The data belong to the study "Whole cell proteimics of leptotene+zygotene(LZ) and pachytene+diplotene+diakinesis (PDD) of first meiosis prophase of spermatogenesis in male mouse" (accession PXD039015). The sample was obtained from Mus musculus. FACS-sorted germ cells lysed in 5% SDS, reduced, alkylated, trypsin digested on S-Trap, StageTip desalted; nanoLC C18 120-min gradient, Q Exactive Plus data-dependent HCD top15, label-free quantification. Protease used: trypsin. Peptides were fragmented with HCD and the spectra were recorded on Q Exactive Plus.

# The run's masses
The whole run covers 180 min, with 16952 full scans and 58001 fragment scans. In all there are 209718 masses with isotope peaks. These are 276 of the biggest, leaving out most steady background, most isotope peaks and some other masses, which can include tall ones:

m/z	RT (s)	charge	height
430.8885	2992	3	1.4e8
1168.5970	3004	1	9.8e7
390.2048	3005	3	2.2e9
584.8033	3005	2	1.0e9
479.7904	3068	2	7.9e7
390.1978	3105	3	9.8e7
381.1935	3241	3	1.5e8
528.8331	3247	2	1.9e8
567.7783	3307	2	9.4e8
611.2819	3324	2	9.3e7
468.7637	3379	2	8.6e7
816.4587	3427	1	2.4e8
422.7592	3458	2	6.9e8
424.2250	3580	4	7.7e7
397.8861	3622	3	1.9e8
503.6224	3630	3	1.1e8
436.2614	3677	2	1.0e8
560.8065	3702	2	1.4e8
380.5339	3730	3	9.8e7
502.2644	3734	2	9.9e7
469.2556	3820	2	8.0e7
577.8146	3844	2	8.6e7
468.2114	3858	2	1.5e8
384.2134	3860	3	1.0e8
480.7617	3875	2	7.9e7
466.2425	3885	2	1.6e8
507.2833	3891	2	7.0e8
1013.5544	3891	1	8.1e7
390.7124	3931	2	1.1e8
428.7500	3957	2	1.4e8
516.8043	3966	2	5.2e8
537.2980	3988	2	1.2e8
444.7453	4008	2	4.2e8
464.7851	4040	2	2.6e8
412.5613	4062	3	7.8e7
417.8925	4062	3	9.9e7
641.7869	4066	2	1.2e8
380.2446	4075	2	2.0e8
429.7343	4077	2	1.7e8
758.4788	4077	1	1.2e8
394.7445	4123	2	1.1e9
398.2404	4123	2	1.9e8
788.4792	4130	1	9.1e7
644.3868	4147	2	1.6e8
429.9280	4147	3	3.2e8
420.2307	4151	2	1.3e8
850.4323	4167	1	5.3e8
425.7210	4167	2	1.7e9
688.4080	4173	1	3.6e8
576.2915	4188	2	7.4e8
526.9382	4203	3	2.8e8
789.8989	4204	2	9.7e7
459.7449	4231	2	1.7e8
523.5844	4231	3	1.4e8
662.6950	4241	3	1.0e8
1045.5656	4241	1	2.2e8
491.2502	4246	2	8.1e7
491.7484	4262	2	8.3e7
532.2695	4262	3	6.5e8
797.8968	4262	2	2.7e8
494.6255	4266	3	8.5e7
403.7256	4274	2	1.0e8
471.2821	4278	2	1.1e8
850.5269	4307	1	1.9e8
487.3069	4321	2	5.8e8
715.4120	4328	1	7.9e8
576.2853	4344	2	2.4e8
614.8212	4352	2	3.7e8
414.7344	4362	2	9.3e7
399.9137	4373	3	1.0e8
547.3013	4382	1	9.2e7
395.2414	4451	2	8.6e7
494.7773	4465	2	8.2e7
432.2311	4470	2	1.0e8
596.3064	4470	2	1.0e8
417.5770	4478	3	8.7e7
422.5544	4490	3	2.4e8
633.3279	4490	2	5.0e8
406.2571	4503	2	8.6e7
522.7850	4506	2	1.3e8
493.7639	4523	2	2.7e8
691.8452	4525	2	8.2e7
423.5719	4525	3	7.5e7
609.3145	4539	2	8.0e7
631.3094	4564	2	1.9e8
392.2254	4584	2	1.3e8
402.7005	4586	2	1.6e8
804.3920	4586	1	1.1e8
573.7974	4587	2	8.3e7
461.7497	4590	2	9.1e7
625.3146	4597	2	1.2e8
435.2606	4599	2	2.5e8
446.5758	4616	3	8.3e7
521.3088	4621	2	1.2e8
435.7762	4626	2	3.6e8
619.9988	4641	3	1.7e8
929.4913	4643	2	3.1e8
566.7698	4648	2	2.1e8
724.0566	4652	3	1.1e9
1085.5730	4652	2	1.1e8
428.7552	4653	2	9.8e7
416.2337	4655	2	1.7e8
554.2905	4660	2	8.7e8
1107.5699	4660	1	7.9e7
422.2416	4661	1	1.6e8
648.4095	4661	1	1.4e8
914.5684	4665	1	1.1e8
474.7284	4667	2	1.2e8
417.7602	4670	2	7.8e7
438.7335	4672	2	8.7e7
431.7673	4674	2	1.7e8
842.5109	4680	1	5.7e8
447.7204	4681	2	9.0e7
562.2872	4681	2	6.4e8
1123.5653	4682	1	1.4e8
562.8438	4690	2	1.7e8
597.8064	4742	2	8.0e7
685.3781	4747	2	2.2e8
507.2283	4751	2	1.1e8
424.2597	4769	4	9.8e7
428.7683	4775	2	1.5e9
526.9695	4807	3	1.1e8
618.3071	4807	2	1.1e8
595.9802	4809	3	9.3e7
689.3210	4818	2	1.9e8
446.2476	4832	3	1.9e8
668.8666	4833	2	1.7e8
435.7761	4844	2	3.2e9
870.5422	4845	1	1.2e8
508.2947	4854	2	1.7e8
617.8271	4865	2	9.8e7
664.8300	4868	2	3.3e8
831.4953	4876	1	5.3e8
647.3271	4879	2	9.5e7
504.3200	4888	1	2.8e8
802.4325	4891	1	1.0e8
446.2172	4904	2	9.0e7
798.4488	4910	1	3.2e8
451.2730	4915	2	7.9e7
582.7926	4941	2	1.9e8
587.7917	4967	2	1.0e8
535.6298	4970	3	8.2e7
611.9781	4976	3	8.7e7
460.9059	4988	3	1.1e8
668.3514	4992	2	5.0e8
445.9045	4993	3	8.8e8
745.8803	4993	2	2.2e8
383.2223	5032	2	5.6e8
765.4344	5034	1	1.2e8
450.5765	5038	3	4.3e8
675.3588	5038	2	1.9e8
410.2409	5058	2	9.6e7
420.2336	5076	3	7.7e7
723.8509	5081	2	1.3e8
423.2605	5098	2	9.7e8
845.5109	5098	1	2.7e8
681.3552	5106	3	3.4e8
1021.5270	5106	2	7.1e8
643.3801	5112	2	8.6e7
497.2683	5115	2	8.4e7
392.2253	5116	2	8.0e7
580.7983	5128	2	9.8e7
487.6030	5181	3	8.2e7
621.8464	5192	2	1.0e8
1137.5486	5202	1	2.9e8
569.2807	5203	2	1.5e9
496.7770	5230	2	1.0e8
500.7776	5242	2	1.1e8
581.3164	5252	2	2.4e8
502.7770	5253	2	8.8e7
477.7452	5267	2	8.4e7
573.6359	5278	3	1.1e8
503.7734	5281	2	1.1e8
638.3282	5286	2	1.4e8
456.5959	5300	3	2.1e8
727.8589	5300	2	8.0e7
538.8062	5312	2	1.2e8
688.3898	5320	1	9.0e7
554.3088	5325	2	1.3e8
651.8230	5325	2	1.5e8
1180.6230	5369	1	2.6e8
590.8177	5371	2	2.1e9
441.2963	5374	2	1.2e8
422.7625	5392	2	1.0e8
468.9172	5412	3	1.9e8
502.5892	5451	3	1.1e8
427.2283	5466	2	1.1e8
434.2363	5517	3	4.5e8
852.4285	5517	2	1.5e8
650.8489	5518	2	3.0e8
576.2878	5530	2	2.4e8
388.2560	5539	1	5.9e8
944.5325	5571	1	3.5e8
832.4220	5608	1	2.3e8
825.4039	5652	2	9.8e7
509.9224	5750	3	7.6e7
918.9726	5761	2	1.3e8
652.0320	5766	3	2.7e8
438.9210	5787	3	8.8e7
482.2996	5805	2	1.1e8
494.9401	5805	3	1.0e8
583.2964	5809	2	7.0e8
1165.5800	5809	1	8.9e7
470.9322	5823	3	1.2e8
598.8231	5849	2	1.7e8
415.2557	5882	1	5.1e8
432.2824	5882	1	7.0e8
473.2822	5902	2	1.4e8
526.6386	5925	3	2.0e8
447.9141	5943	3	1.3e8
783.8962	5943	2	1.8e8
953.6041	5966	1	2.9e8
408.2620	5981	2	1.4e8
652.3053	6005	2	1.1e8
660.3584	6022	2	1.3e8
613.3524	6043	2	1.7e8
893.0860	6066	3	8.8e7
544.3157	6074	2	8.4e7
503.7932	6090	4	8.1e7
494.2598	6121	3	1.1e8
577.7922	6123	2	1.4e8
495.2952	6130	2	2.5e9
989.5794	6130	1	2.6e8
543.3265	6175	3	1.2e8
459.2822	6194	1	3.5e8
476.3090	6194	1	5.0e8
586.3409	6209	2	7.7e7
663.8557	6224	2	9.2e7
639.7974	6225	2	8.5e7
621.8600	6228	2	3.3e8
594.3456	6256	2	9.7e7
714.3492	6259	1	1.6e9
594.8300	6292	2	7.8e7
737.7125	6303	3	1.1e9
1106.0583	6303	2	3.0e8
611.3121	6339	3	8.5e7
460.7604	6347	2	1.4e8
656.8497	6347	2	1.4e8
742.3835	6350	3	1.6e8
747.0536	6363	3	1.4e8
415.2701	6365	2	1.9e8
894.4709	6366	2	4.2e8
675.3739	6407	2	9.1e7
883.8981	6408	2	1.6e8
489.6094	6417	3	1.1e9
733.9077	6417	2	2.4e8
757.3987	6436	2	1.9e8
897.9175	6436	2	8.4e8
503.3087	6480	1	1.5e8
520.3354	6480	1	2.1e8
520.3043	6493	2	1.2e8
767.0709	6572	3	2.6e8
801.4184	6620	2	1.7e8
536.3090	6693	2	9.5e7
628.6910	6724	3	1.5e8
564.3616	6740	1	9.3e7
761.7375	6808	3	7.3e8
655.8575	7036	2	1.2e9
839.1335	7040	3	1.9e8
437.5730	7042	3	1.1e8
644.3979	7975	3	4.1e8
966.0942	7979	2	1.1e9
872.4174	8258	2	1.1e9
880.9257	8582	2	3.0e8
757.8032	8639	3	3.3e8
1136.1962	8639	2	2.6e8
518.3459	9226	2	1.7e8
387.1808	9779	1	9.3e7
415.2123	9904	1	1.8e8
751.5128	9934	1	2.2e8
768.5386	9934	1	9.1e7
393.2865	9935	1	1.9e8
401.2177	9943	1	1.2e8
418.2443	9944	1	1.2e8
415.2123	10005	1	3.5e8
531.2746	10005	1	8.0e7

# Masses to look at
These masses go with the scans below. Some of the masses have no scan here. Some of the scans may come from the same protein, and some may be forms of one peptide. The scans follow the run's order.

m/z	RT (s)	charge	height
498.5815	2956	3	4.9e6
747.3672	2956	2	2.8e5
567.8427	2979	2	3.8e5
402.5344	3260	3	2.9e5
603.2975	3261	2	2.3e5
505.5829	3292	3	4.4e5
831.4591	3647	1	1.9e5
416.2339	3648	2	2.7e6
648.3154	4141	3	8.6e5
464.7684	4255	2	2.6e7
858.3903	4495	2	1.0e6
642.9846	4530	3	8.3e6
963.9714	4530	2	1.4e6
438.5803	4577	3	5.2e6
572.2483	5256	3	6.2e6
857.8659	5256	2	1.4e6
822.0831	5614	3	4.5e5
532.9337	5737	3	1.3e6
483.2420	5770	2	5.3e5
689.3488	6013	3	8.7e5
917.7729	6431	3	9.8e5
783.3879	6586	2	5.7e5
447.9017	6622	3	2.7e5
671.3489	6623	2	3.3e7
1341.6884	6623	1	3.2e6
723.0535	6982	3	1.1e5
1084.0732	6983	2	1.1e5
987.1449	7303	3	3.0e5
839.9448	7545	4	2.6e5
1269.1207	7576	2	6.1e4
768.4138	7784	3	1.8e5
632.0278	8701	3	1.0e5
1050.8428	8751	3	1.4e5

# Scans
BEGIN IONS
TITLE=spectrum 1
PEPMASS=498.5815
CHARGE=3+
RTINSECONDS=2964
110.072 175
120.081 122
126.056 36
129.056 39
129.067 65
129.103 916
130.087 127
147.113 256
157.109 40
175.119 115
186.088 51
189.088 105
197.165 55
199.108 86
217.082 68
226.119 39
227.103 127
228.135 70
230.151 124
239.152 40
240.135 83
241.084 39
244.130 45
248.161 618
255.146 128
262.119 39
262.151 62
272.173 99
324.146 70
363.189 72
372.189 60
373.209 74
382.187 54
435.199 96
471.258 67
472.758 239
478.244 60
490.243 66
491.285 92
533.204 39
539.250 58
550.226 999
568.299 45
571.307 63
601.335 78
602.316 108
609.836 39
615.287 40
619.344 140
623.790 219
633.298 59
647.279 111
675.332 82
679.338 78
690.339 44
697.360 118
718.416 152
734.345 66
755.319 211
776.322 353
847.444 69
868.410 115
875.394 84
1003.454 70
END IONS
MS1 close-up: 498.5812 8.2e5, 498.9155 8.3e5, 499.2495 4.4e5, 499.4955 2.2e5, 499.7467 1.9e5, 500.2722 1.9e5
Proposed peptide: RYDDPEVQKDTK
Certainty: near certain, 99%
Peak annotations: 129.10 (y1-H2O), 130.09 (y1-NH3), 147.11 (y1), 189.09 (internal DT-CO), 199.11 (internal PE-CO), 217.08 (internal DT), 227.10 (internal PE), 228.14 (internal VQ), 230.15 (y2-H2O), 244.13 (internal KD), 248.16 (y2), 324.15 (b5^2), 363.19 (y3), 372.19 (internal QKD), 435.20 (b3), 471.26 (internal VQKD), 472.76 (y8^2), 491.29 (y4), 533.20 (b4-NH3), 550.23 (b4), 601.34 (y5-H2O), 602.32 (y5-NH3), 619.34 (y5), 623.79 (b10^2), 647.28 (b5), 718.42 (y6), 776.32 (b6), 875.39 (b7), 1003.45 (b8)

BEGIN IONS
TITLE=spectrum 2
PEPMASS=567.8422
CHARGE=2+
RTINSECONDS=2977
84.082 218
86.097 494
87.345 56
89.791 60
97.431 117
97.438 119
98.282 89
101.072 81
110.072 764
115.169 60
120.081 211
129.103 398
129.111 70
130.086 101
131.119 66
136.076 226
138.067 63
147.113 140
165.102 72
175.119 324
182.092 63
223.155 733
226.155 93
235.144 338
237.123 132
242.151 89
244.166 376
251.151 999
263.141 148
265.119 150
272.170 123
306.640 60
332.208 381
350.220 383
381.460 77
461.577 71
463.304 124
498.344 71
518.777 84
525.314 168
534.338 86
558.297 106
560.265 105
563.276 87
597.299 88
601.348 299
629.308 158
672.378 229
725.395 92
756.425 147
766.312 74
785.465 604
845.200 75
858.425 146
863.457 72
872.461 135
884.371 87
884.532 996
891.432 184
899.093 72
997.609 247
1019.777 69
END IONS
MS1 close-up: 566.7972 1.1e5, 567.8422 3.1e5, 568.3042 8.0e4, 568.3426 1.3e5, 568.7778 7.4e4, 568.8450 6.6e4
Proposed peptide: HLVLAGGSKPR
Certainty: near certain, 99%
Peak annotations: 84.08 (imm(K-NH3)), 86.10 (imm(L/I)), 110.07 (imm(H)), 175.12 (y1), 223.16 (a2), 226.16 (internal KP), 242.15 (internal LAG), 251.15 (b2), 272.17 (y2), 332.21 (b3-H2O), 350.22 (b3), 463.30 (b4), 534.34 (b5), 601.35 (y6), 672.38 (y7), 785.47 (y8), 884.53 (y9), 997.61 (y10)
Probably co-isolated: VYFKDTHPK (2+), giving 147.11 (y1), 244.17 (y2), 263.14 (b2), 597.30 (y5), 725.40 (y6), 872.46 (y7), 891.43 (b7)

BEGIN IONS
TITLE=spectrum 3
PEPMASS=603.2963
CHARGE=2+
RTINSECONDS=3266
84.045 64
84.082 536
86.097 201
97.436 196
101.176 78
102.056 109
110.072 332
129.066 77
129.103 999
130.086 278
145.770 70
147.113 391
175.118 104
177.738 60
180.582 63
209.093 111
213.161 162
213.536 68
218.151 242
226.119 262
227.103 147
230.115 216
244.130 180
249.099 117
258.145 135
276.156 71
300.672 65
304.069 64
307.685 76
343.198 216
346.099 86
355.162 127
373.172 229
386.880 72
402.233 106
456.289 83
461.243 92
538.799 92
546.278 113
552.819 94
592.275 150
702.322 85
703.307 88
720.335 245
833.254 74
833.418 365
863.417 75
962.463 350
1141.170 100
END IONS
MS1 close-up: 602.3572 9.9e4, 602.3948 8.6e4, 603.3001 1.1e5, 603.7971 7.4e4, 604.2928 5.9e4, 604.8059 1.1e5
Proposed peptide: DKEIQMNEAK
Certainty: near certain, 99%
Peak annotations: 84.05 (imm(E-H2O)), 84.08 (imm(K-NH3)), 86.10 (imm(L/I)), 102.06 (imm(E)), 129.10 (y1-H2O), 130.09 (y1-NH3), 147.11 (y1), 218.15 (y2), 226.12 (b2-H2O), 227.10 (b2-NH3), 244.13 (b2), 258.15 (internal KE), 355.16 (b3-H2O), 373.17 (b3), 592.28 (y5), 702.32 (y6-H2O), 703.31 (y6-NH3), 720.34 (y6), 833.42 (y7), 962.46 (y8)

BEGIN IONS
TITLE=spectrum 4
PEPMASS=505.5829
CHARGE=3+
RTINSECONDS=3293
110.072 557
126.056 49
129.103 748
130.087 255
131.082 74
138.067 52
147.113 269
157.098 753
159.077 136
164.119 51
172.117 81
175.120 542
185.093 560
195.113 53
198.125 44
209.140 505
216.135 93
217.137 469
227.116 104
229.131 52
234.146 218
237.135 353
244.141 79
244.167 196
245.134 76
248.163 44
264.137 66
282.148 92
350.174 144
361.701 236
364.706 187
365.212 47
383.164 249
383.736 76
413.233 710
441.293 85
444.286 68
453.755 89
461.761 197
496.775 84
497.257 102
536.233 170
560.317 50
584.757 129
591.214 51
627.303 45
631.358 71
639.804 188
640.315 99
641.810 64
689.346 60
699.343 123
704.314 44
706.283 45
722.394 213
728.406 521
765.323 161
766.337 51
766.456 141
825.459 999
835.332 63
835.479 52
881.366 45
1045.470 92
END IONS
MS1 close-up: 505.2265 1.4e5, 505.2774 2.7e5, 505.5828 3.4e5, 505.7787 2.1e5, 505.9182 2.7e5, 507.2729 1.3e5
Proposed peptide: HVMTSDRDEPLSK
Certainty: near certain, 99%
Peak annotations: 110.07 (imm(H)), 129.10 (y1-H2O), 130.09 (y1-NH3), 147.11 (y1), 209.14 (a2), 216.14 (y2-H2O), 234.15 (y2), 237.14 (b2), 444.29 (y4), 536.23 (b9^2), 584.76 (b10^2), 639.80 (y11^2), 689.35 (y12^2)

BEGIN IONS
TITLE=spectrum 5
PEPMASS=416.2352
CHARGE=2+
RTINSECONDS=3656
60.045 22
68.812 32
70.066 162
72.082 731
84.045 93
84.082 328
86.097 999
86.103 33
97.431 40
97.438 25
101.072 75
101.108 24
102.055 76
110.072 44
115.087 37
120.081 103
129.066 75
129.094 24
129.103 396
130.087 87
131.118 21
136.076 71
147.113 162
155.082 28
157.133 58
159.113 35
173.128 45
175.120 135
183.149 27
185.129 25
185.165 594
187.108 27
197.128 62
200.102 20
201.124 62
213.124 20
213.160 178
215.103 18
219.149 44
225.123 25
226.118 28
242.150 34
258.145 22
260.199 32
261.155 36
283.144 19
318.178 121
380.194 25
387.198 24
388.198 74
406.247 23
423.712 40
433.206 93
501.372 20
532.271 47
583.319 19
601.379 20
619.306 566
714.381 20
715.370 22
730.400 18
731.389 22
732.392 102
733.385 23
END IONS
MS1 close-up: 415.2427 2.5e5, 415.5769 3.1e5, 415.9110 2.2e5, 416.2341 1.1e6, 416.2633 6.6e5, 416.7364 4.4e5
Proposed peptide: VLSVDGNK
Certainty: near certain, 99%
Peak annotations: 60.05 (imm(S)), 72.08 (imm(V)), 84.08 (imm(K-NH3)), 86.10 (imm(L/I)), 101.11 (imm(K)), 129.10 (y1-H2O), 130.09 (y1-NH3), 147.11 (y1), 159.11 (internal SV-CO), 173.13 (internal LS-CO), 185.17 (a2), 187.11 (internal SV), 201.12 (internal LS), 213.16 (b2), 215.10 (internal VD), 261.16 (y2), 318.18 (y3), 433.21 (y4), 532.27 (y5), 619.31 (y6), 714.38 (y7-H2O), 715.37 (y7-NH3), 732.39 (y7)

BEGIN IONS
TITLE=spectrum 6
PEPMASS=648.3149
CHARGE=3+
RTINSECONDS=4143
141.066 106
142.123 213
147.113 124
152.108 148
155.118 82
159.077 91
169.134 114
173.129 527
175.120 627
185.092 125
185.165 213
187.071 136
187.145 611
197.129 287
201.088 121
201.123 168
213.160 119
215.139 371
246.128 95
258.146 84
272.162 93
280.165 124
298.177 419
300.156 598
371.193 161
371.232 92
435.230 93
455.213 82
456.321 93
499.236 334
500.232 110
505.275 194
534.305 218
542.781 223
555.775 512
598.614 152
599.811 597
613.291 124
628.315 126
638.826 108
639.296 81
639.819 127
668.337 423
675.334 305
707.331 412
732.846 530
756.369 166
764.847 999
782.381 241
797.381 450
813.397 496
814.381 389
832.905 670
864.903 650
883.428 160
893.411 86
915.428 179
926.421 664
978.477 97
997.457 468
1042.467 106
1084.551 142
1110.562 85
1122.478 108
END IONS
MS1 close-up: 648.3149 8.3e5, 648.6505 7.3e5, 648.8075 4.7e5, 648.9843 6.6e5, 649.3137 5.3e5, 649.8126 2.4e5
Proposed peptide: LTTVDSQRPGGM(+15.99)TSTYGR
Certainty: very likely, 90%
Peak annotations: 175.12 (y1), 187.15 (a2), 197.13 (b2-H2O), 215.14 (b2), 298.18 (b3-H2O), 675.33 (y13-CH4SO^2), 707.33 (y13^2), 732.85 (y14-CH4SO^2), 764.85 (y14^2), 782.38 (y15-CH4SO^2), 814.38 (y15^2), 832.91 (y16-CH4SO^2), 864.90 (y16^2), 883.43 (y17-CH4SO^2), 915.43 (y17^2), 1042.47 (y10)

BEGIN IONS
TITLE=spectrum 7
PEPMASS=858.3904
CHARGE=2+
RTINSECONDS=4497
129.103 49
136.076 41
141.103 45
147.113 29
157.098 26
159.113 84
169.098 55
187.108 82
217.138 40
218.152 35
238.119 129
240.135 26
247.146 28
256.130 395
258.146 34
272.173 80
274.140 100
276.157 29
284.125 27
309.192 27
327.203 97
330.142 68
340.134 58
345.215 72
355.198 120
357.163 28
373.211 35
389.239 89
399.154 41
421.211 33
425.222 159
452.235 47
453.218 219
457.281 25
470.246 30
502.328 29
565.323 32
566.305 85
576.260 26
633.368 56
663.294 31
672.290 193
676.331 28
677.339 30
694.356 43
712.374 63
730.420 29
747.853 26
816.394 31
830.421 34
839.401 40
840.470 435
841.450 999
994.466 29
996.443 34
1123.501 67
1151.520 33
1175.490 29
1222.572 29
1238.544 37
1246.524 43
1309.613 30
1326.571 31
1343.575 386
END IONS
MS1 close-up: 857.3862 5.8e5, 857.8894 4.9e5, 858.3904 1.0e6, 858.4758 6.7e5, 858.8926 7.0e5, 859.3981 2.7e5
Proposed peptide: VSSVPADDETANSIHSS
Certainty: very likely, 90%
Peak annotations: 159.11 (a2), 169.10 (b2-H2O), 187.11 (b2), 256.13 (b3-H2O), 274.14 (b3), 284.13 (internal PAD), 330.14 (y3), 345.22 (a4), 355.20 (b4-H2O), 373.21 (b4), 399.15 (internal PADD), 425.22 (y4-H2O), 663.29 (y13-H2O^2), 672.29 (y13^2), 816.39 (y8), 1175.49 (y11), 1246.52 (y12), 1343.58 (y13)

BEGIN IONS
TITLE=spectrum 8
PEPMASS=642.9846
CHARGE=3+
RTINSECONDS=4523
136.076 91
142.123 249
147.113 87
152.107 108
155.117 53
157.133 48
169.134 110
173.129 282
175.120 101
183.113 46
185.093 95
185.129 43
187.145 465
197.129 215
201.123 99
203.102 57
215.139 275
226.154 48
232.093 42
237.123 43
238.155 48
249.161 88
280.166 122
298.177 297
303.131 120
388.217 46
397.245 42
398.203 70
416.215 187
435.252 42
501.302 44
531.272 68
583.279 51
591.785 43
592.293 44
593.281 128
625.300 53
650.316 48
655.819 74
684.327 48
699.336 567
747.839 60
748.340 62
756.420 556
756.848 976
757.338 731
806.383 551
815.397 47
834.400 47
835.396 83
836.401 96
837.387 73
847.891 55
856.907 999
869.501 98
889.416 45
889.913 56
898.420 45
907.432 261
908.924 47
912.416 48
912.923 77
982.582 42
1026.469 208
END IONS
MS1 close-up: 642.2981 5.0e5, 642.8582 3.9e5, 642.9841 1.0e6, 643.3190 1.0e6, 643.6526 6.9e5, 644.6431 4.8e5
Compared with scan 6, this peptide measures about 15.99 Da lighter. Shared peaks include scan 6's b2 and y1. Moved by the same mass, divided by the ion's charge: that scan's y10 to 1026.47, y13^2 to 699.34, y14^2 to 756.85, y15^2 to 806.38, y16^2 to 856.91.
Proposed peptide: LTTVDSQRPGGMTSTYGR
Certainty: near certain, 99%
Peak annotations: 136.08 (imm(Y)), 173.13 (internal TV-CO), 175.12 (y1), 183.11 (internal TV-H2O), 185.09 (internal TT-H2O), 187.15 (a2), 197.13 (b2-H2O), 201.12 (internal TV), 203.10 (internal TT), 215.14 (b2), 298.18 (b3-H2O), 397.25 (b4-H2O), 583.28 (y5), 591.79 (y11^2), 655.82 (y12^2), 684.33 (y6), 699.34 (y13^2), 747.84 (y14-H2O^2), 748.34 (y14-NH3^2), 756.85 (y14^2), 806.38 (y15^2), 856.91 (y16^2), 898.42 (y17-H2O^2), 907.43 (y17^2), 1026.47 (y10)

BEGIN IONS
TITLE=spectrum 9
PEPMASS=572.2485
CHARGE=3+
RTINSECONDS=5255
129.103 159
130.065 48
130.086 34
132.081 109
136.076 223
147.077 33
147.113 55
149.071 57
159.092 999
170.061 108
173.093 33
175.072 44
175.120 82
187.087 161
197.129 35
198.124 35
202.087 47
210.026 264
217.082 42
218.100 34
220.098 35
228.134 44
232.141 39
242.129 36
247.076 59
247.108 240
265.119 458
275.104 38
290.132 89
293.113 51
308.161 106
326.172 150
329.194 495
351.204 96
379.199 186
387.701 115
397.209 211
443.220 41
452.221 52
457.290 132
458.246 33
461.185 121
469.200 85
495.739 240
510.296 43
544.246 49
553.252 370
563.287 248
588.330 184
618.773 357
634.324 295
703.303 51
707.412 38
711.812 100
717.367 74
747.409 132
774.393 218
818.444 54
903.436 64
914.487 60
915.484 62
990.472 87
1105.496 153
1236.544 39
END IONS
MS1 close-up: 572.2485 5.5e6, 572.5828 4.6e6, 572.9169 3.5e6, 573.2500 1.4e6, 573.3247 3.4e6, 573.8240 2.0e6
Proposed peptide: EYWMDSEGEMKPGR
Certainty: near certain, 99%
Peak annotations: 136.08 (imm(Y)), 159.09 (imm(W)), 175.12 (y1), 217.08 (internal SE), 232.14 (y2), 247.08 (internal MD), 265.12 (a2), 275.10 (b2-H2O), 293.11 (b2), 329.19 (y3), 387.70 (y7^2), 443.22 (y8-H2O^2), 452.22 (y8^2), 457.29 (y4), 461.19 (b3-H2O), 495.74 (y9^2), 544.25 (y10-H2O^2), 553.25 (y10^2), 588.33 (y5), 618.77 (y11^2), 703.30 (y12-NH3^2), 711.81 (y12^2), 717.37 (y6), 774.39 (y7), 903.44 (y8), 990.47 (y9), 1105.50 (y10), 1236.54 (y11)

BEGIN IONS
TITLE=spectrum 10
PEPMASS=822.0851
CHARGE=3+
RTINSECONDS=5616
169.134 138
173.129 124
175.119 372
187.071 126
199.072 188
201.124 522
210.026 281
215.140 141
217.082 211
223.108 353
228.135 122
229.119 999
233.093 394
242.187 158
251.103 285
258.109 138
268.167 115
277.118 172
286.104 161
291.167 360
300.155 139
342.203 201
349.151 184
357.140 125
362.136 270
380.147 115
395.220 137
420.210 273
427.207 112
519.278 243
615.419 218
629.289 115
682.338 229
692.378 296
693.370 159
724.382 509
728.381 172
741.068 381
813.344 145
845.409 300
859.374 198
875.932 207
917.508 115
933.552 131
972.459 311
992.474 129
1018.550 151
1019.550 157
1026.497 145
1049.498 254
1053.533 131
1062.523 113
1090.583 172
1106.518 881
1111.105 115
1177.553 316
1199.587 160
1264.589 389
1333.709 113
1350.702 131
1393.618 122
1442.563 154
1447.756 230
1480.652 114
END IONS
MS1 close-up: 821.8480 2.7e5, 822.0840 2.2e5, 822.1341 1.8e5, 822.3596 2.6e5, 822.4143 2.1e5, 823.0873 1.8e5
Proposed peptide: VELADSVESSPPSITHSPQNELK
Certainty: very likely, 90%
Peak annotations: 201.12 (a2), 229.12 (b2), 242.19 (y2-H2O), 300.16 (internal LAD), 342.20 (b3), 724.38 (y13^2), 875.93 (y16^2), 1026.50 (y19^2), 1053.53 (y9), 1350.70 (y12), 1447.76 (y13)
Probably co-isolated: YSESAGGFYYVESGK (2+), giving 251.10 (b2), 291.17 (y3), 380.15 (b3), 420.21 (y4), 519.28 (y5), 682.34 (y6), 845.41 (y7), 992.47 (y8), 1049.50 (y9), 1106.52 (y10), 1177.55 (y11), 1264.59 (y12), 1480.65 (y14)

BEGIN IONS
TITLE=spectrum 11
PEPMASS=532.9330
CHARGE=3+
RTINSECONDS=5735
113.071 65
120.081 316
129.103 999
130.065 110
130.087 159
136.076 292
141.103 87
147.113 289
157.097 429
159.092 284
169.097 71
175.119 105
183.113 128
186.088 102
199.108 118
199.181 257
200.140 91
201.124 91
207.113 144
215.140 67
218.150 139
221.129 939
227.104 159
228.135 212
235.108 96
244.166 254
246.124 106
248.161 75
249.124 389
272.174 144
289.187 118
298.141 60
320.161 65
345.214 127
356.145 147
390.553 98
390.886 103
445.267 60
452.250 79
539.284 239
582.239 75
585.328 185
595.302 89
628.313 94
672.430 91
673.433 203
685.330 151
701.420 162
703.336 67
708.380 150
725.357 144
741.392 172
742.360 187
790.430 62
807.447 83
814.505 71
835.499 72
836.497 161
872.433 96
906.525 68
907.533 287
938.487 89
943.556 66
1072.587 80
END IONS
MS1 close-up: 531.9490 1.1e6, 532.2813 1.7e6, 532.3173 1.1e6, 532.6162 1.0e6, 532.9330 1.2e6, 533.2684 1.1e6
Proposed peptide: LNDRIEMWSYAAK
Certainty: near certain, 99%
Peak annotations: 129.10 (y1-H2O), 130.09 (y1-NH3), 136.08 (imm(Y)), 147.11 (y1), 159.09 (imm(W)), 200.14 (a2), 201.12 (y2-NH3), 218.15 (y2), 228.14 (b2), 289.19 (y3), 452.25 (y4), 539.28 (y5), 685.33 (y11^2), 725.36 (y6), 741.39 (b6), 742.36 (y12^2), 872.43 (b7)

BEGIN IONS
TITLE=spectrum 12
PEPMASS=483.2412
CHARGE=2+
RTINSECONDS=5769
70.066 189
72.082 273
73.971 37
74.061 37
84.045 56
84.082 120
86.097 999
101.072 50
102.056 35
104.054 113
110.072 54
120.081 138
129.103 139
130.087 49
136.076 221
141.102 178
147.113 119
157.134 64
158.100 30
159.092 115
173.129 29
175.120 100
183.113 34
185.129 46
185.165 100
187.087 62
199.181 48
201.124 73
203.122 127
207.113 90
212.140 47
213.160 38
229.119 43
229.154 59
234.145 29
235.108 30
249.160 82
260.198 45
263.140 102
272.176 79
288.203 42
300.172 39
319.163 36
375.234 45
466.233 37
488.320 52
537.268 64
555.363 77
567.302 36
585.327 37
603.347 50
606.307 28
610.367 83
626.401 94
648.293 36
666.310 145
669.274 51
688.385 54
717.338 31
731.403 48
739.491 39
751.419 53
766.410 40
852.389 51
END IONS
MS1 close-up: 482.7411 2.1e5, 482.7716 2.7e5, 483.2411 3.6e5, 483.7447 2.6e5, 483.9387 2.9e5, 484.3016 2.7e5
Proposed peptide: LWEAFGDK
Certainty: near certain, 99%
Peak annotations: 84.05 (imm(E-H2O)), 84.08 (imm(K-NH3)), 86.10 (imm(L/I)), 102.06 (imm(E)), 120.08 (imm(F)), 129.10 (y1-H2O), 130.09 (y1-NH3), 147.11 (y1), 159.09 (imm(W)), 272.18 (a2), 300.17 (b2), 319.16 (y3), 466.23 (y4), 537.27 (y5), 648.29 (y6-H2O), 666.31 (y6), 852.39 (y7)
Probably co-isolated: KVEEVVYDLSIR (3+), giving 175.12 (y1), 288.20 (y2), 375.23 (y3), 488.32 (y4), 585.33 (b5), 603.35 (y5), 766.41 (y6)

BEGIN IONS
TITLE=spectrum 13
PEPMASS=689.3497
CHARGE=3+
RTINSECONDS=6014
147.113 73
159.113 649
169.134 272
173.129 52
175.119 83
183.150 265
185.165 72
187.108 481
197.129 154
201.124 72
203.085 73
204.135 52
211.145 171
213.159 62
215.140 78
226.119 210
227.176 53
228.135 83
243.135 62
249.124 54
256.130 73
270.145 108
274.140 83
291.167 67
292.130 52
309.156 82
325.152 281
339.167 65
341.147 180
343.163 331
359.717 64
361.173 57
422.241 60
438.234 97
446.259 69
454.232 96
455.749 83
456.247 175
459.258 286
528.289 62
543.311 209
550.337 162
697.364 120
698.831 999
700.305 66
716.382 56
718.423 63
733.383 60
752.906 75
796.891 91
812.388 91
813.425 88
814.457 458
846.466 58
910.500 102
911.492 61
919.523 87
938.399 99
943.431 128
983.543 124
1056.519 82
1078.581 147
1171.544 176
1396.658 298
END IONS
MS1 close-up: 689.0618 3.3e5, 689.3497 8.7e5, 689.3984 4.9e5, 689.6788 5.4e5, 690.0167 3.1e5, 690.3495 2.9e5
Proposed peptide: SVSSIPVPQDIMDTHPASGK
Certainty: near certain, 99%
Peak annotations: 147.11 (y1), 159.11 (a2), 169.13 (internal PV-CO), 173.13 (internal SI-CO), 183.15 (internal IP-CO), 187.11 (b2), 197.13 (internal PV), 201.12 (internal SI), 204.14 (y2), 211.15 (internal IP), 226.12 (internal PQ), 256.13 (b3-H2O), 274.14 (b3), 291.17 (y3), 341.15 (internal PQD), 343.16 (b4-H2O), 361.17 (b4), 422.24 (internal PVPQ), 454.23 (internal PQDI), 456.25 (b5-H2O), 459.26 (y5), 697.36 (y7), 698.83 (y13^2), 796.89 (y15^2), 812.39 (y8), 943.43 (y9), 1056.52 (y10), 1171.54 (y11), 1396.66 (y13)

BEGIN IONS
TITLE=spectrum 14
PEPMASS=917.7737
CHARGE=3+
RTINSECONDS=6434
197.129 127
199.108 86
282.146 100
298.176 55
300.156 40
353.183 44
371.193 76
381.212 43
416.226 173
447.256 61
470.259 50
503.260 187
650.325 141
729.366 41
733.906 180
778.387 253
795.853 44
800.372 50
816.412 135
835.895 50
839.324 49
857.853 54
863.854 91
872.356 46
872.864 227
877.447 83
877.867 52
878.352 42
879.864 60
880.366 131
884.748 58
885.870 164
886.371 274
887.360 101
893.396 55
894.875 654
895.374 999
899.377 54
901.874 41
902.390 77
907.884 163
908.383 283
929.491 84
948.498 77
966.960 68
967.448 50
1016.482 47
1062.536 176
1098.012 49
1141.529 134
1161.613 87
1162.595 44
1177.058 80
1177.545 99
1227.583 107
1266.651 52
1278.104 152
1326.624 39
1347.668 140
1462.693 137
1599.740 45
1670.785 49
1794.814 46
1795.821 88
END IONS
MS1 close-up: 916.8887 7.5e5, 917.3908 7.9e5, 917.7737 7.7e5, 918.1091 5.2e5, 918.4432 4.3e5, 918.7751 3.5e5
Proposed peptide: VPTTASYVFDAHDGEVNAVQFSPGSR
Certainty: near certain, 99%
Peak annotations: 197.13 (b2), 282.15 (internal PTT-H2O), 298.18 (b3), 300.16 (internal PTT), 371.19 (internal PTTA), 381.21 (b4-H2O), 416.23 (y4), 470.26 (b5), 503.26 (y5), 650.33 (y6), 778.39 (y7), 795.85 (b15^2), 800.37 (y15^2), 835.90 (y16^2), 877.45 (y8), 884.75 (y25^3), 893.40 (y17^2), 948.50 (y9), 966.96 (y18^2), 1016.48 (y19^2), 1062.54 (y10), 1098.01 (y20^2), 1141.53 (y21^2), 1161.61 (y11), 1177.06 (y22^2), 1227.58 (y23^2), 1278.10 (y24^2), 1326.62 (y25^2), 1347.67 (y13), 1462.69 (y14), 1599.74 (y15), 1670.79 (y16)

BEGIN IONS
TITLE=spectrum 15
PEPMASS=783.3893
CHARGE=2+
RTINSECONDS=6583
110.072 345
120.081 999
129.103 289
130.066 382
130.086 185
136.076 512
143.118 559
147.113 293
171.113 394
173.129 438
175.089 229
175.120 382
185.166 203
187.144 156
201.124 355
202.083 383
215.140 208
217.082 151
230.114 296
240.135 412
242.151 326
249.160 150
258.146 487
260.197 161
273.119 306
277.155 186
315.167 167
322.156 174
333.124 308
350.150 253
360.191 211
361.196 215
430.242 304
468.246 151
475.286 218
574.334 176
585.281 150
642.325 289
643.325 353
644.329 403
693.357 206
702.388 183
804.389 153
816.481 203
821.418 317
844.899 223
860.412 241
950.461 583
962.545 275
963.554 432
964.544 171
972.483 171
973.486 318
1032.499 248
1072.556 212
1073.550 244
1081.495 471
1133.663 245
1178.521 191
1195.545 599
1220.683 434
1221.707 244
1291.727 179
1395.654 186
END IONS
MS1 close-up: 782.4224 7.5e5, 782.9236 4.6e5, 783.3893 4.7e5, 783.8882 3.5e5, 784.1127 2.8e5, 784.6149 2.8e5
Proposed peptide: GISLNMEQW(+31.99)SQLK
Certainty: very likely, 90%
Peak annotations: 129.10 (y1-H2O), 130.09 (y1-NH3), 143.12 (a2), 147.11 (y1), 171.11 (b2), 240.14 (b3-H2O), 258.15 (b3), 260.20 (y2), 315.17 (internal SLN), 468.25 (b5-NH3), 475.29 (y4), 693.36 (y5), 804.39 (y6-NH3), 821.42 (y6), 950.46 (y7), 1081.50 (y8), 1178.52 (b10), 1195.55 (y9), 1395.65 (y11)

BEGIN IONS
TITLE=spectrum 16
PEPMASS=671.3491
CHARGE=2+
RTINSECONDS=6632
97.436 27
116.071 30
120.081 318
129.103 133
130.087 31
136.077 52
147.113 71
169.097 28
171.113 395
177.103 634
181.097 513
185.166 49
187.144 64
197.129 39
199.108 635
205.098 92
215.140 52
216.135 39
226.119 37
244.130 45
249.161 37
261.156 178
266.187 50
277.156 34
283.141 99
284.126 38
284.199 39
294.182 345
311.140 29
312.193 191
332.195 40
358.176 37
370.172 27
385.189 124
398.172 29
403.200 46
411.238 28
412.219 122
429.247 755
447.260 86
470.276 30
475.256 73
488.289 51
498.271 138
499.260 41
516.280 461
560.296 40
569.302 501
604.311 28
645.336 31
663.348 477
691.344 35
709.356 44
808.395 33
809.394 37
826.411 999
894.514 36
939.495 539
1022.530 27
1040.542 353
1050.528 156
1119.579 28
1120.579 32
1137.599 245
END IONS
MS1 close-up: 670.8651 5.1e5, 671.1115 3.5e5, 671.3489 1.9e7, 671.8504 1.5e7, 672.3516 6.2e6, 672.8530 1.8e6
Proposed peptide: GFPTIYFSPANK
Certainty: near certain, 99%
Peak annotations: 120.08 (imm(F)), 129.10 (y1-H2O), 130.09 (y1-NH3), 136.08 (imm(Y)), 147.11 (y1), 169.10 (internal PA), 171.11 (internal PT-CO), 177.10 (a2), 181.10 (internal PT-H2O), 187.14 (internal TI-CO), 197.13 (internal TI-H2O), 199.11 (internal PT), 205.10 (b2), 215.14 (internal TI), 244.13 (y2-NH3), 249.16 (internal IY-CO), 261.16 (y2), 277.16 (internal IY), 283.14 (internal PAN), 294.18 (internal PTI-H2O), 311.14 (internal YF), 312.19 (internal PTI), 332.20 (y3), 370.17 (internal SPAN), 385.19 (b4-H2O), 398.17 (internal YFS), 403.20 (b4), 411.24 (y4-H2O), 412.22 (y4-NH3), 429.25 (y4), 475.26 (internal PTIY), 488.29 (a5), 498.27 (b5-H2O), 516.28 (b5), 560.30 (y10-H2O^2), 569.30 (y10^2), 645.34 (y6-H2O), 663.35 (y6), 709.36 (internal PTIYFS), 826.41 (b7), 939.50 (y8), 1022.53 (y9-H2O), 1040.54 (y9), 1119.58 (y10-H2O), 1120.58 (y10-NH3), 1137.60 (y10)

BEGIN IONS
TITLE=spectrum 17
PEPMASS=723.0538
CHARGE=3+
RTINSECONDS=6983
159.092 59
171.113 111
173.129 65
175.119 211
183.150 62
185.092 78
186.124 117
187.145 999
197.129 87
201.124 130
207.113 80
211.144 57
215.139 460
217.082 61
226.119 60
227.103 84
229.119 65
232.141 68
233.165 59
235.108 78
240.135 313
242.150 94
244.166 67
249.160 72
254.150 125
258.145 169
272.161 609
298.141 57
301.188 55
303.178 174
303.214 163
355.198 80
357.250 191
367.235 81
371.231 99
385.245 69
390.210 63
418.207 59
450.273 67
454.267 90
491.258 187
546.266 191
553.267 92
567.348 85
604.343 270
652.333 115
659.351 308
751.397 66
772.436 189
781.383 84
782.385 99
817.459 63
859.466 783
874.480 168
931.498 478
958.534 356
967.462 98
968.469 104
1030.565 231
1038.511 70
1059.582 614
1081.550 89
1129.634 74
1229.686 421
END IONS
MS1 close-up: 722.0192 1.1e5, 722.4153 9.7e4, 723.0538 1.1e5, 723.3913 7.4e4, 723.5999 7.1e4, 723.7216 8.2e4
Proposed peptide: GSILDPSPEAAVVGGNVLTSQR
Certainty: near certain, 99%
Peak annotations: 175.12 (y1), 240.14 (b3-H2O), 242.15 (internal AAV), 258.15 (b3), 298.14 (internal PEA), 303.18 (y2), 371.23 (b4), 390.21 (y3), 491.26 (y4), 553.27 (internal PSPEAA), 604.34 (y5), 652.33 (b7-H2O), 817.46 (y7), 874.48 (y8), 931.50 (y9), 1030.57 (y10), 1038.51 (b11), 1129.63 (y11)

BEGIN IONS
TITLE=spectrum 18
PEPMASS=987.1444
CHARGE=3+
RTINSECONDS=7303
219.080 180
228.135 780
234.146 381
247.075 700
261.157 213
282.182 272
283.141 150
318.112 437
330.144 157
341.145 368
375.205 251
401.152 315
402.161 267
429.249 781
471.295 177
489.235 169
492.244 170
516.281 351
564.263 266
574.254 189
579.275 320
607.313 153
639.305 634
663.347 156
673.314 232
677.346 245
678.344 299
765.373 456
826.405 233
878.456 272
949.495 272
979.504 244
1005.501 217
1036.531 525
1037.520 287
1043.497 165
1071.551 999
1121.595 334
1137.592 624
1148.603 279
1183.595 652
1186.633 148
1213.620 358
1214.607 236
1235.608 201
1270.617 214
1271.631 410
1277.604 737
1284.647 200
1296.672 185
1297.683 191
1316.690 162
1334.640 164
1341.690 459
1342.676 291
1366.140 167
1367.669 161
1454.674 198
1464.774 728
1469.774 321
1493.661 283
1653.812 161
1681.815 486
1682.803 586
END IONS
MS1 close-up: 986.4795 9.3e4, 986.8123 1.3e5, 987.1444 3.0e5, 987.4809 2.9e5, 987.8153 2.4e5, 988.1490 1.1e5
Compared with scan 16, this peptide measures about 1617.73 Da heavier. Shared peaks include scan 16's y2, y4, y6 and y10.
Proposed peptide: MDATANDVPSPYEVKGFPTIYFSPANK
Certainty: near certain, 99%
Peak annotations: 219.08 (a2), 247.08 (b2), 261.16 (y2), 283.14 (internal PAN), 318.11 (b3), 401.15 (b4-H2O), 402.16 (internal TAND), 429.25 (y4), 489.24 (internal PYEV), 516.28 (y5), 574.25 (internal PSPYE), 663.35 (y6), 826.41 (y7), 979.50 (y17^2), 1071.55 (y19^2), 1137.59 (y10), 1235.61 (y22^2), 1284.65 (y11), 1341.69 (y12), 1469.77 (y13)

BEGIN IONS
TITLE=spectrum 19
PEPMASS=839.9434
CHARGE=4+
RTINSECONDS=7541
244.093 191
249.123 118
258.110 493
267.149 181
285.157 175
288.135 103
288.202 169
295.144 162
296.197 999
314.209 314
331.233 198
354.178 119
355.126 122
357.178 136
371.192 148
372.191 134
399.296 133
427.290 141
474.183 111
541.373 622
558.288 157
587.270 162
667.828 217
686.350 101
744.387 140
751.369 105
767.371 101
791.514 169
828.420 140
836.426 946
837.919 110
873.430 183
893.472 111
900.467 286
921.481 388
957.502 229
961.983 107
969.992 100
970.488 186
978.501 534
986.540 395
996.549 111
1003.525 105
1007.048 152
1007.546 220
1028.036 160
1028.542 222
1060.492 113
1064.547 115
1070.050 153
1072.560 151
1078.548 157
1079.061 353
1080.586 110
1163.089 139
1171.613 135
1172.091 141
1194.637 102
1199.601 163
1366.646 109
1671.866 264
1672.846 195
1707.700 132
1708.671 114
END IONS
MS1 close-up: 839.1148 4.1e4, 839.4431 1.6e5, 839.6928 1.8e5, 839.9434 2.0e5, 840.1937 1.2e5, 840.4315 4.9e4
Proposed peptide: LSLLTEQDLWTVNGLPNEHNSSDHLPLLAK picked at isotope +2
Certainty: very likely, 90%
Peak annotations: 244.09 (internal QD), 258.11 (internal EQ), 285.16 (internal NGL), 288.14 (internal WT), 296.20 (b3-H2O), 314.21 (b3), 331.23 (y3), 357.18 (internal QDL), 372.19 (internal TVNG), 399.30 (a4), 427.29 (b4), 474.18 (internal TEQD), 541.37 (y5), 791.51 (y7), 836.43 (y15^2), 900.47 (b8), 921.48 (y17^2), 969.99 (y18-NH3^2), 970.49 (y18-NH3^2 13C), 978.50 (y18^2), 1028.04 (y19^2), 1028.54 (y19^2 13C), 1070.05 (y20-NH3^2), 1078.55 (y20^2), 1080.59 (y10), 1163.09 (y21-NH3^2), 1171.61 (y21^2), 1194.64 (y11), 1671.87 (y15)

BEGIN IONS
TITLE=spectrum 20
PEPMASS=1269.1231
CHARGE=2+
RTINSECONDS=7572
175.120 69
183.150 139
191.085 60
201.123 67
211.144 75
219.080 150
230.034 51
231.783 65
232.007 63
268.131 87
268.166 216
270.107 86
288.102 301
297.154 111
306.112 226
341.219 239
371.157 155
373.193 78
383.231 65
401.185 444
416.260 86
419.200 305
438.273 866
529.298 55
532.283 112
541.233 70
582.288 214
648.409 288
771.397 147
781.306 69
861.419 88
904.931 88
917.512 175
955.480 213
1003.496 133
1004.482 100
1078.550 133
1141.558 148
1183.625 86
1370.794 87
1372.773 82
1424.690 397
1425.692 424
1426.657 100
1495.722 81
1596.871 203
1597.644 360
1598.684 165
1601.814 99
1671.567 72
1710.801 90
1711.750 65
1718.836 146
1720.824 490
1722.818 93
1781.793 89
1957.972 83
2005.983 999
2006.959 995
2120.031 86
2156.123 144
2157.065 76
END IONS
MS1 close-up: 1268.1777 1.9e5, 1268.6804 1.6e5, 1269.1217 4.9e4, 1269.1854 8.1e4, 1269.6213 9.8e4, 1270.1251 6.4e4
Proposed peptide: SMSLIPTSPQAPGEWPSPEELGAR
Certainty: near certain, 99%
Peak annotations: 175.12 (y1), 191.09 (a2), 219.08 (b2), 288.10 (b3-H2O), 297.15 (internal PQA), 306.11 (b3), 401.19 (b4-H2O), 416.26 (y4), 419.20 (b4), 532.28 (b5), 582.29 (internal PTSPQA), 771.40 (y7), 955.48 (y9), 1003.50 (y19^2), 1141.56 (y10), 1424.69 (y13), 1425.69 (y13 13C), 1495.72 (y14), 1720.82 (y16), 2005.98 (y19)
Probably co-isolated: GIPLPTGDTSPEPELLPGDPLPPPK (2+), giving 268.17 (b3), 341.22 (y3), 438.27 (y4), 648.41 (y6), 917.51 (y9)

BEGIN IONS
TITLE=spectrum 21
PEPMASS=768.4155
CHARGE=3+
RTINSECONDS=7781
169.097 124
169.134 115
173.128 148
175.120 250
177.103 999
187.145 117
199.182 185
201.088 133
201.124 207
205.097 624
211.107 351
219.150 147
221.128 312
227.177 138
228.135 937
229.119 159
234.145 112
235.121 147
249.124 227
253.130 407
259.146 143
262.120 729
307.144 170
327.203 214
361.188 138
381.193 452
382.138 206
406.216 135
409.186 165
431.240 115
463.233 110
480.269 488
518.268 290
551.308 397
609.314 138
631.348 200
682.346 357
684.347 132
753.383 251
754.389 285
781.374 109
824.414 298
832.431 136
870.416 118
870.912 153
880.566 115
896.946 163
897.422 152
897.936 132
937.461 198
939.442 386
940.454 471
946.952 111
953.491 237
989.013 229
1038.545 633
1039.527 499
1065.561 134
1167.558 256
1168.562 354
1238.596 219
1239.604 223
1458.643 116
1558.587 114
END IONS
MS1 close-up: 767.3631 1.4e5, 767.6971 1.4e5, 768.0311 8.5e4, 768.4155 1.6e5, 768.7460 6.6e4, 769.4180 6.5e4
Proposed peptide: VQVALEELQDLKGVW(+31.99)SELSK
Certainty: long shot, 35%
Also possible: none of these - likely, 65%
Peak annotations: 211.11 (b2-NH3), 228.14 (b2), 234.15 (y2), 327.20 (b3), 781.37 (y6), 832.43 (y14^2), 896.95 (y15^2), 937.46 (y8), 953.49 (y16^2), 989.01 (y17^2), 1038.55 (y18^2), 1065.56 (y9)

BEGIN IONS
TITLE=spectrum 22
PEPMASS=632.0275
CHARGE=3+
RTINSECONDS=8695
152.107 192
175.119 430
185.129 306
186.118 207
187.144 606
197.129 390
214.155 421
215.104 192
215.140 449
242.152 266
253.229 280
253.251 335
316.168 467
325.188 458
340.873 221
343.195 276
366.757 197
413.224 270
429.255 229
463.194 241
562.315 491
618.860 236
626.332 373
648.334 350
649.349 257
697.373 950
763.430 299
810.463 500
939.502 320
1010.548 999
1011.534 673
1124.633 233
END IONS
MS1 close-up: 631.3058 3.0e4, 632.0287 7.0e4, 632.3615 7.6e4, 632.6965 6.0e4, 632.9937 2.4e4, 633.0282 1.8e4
Proposed peptide: LTQLAMLLAEIANVTHR
Certainty: near certain, 99%
Peak annotations: 175.12 (y1), 185.13 (internal LA), 187.14 (a2), 197.13 (b2-H2O), 214.16 (internal QL-CO), 215.14 (b2), 242.15 (internal QL), 316.17 (internal LAM), 325.19 (b3-H2O), 343.20 (b3), 413.22 (y3), 429.26 (internal LAML), 562.32 (y10^2), 618.86 (y11^2), 626.33 (y5), 697.37 (y6), 810.46 (y7), 939.50 (y8), 1010.55 (y9)

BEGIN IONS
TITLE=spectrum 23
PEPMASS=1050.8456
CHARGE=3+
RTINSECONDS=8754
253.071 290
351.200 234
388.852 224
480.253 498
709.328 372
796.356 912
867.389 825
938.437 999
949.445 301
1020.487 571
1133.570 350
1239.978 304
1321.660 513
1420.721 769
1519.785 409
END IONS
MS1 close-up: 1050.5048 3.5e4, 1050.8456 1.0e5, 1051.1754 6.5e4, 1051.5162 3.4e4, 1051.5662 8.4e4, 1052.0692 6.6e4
Proposed peptide: GSLSGSNAGITSIEFDSAGAYLLAASNDFASR picked at isotope +1
Certainty: toss-up, 60%
Also possible: none of these - toss-up, 40%
Peak annotations: 480.25 (y4), 709.33 (y6), 796.36 (y7), 867.39 (y8), 938.44 (y9)

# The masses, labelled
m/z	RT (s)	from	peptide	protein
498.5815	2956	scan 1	RYDDPEVQKDTK	Hspa9
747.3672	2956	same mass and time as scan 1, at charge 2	RYDDPEVQKDTK	Hspa9
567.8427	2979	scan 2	HLVLAGGSKPR	Supt5h
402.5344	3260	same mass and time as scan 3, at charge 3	DKEIQMNEAK	Atg16l1
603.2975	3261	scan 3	DKEIQMNEAK	Atg16l1
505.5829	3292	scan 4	HVMTSDRDEPLSK	Angel2
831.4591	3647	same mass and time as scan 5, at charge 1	VLSVDGNK	Supt5h
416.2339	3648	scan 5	VLSVDGNK	Supt5h
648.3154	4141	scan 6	LTTVDSQRPGGM(+15.99)TSTYGR	Supt5h
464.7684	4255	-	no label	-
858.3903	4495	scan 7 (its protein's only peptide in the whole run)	VSSVPADDETANSIHSS	Dph6 (rests on one peptide)
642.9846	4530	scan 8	LTTVDSQRPGGMTSTYGR	Supt5h
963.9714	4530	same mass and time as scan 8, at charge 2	LTTVDSQRPGGMTSTYGR	Supt5h
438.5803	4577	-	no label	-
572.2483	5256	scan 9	EYWMDSEGEMKPGR	Sub1
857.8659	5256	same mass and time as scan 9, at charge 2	EYWMDSEGEMKPGR	Sub1
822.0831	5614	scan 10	VELADSVESSPPSITHSPQNELK	Znf800
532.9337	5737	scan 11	LNDRIEMWSYAAK	Glg1
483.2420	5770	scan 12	LWEAFGDK	Atg16l1
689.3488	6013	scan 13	SVSSIPVPQDIMDTHPASGK	Atg16l1
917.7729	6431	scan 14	VPTTASYVFDAHDGEVNAVQFSPGSR	Atg16l1
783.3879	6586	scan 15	GISLNMEQW(+31.99)SQLK	Sub1
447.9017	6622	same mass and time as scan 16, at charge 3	GFPTIYFSPANK	Pdia3
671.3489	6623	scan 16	GFPTIYFSPANK	Pdia3
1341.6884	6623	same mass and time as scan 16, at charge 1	GFPTIYFSPANK	Pdia3
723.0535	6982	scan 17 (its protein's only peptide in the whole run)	GSILDPSPEAAVVGGNVLTSQR	Oplah (rests on one peptide)
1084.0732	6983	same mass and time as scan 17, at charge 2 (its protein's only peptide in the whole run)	GSILDPSPEAAVVGGNVLTSQR	Oplah (rests on one peptide)
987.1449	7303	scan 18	MDATANDVPSPYEVKGFPTIYFSPANK	Pdia3
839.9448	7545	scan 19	LSLLTEQDLWTVNGLPNEHNSSDHLPLLAK picked at isotope +2	Angel2
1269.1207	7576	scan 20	SMSLIPTSPQAPGEWPSPEELGAR	Samd4b
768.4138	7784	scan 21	VQVALEELQDLKGVW(+31.99)SELSK (only a guess)	Dync1h1, if the peptide is right
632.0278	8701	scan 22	LTQLAMLLAEIANVTHR	Angel2
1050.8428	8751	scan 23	GSLSGSNAGITSIEFDSAGAYLLAASNDFASR picked at isotope +1 (uncertain)	Atg16l1, if the peptide is right

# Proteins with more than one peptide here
- Scans 2, 5, 6 and 8: 3 peptides of Transcription elongation factor SPT5 (Supt5h, O55201). These scans cover residues 438-445, 640-650 and 744-761 of its 1082 residues.
- Scans 3, 12, 13 and 14: 4 peptides of Autophagy-related protein 16-1 (Atg16l1, Q8C0J2). These scans cover residues 121-130, 287-306, 310-335 and 348-355 of its 607 residues. Scan 23 may belong here too.
- Scans 4, 19 and 22: 3 peptides of Protein angel homolog 2 (Angel2, Q8K1C0). These scans cover residues 111-123, 322-338 and 510-539 of its 544 residues.
- Scans 9 and 15: 2 peptides of Activated RNA polymerase II transcriptional coactivator p15 (Sub1, P11031). These scans cover residues 87-100 and 102-114 of its 127 residues.
- Scans 16 and 18: 2 peptides of Protein disulfide-isomerase A3 (Pdia3, P27773). These scans cover residues 434-460 of its 505 residues.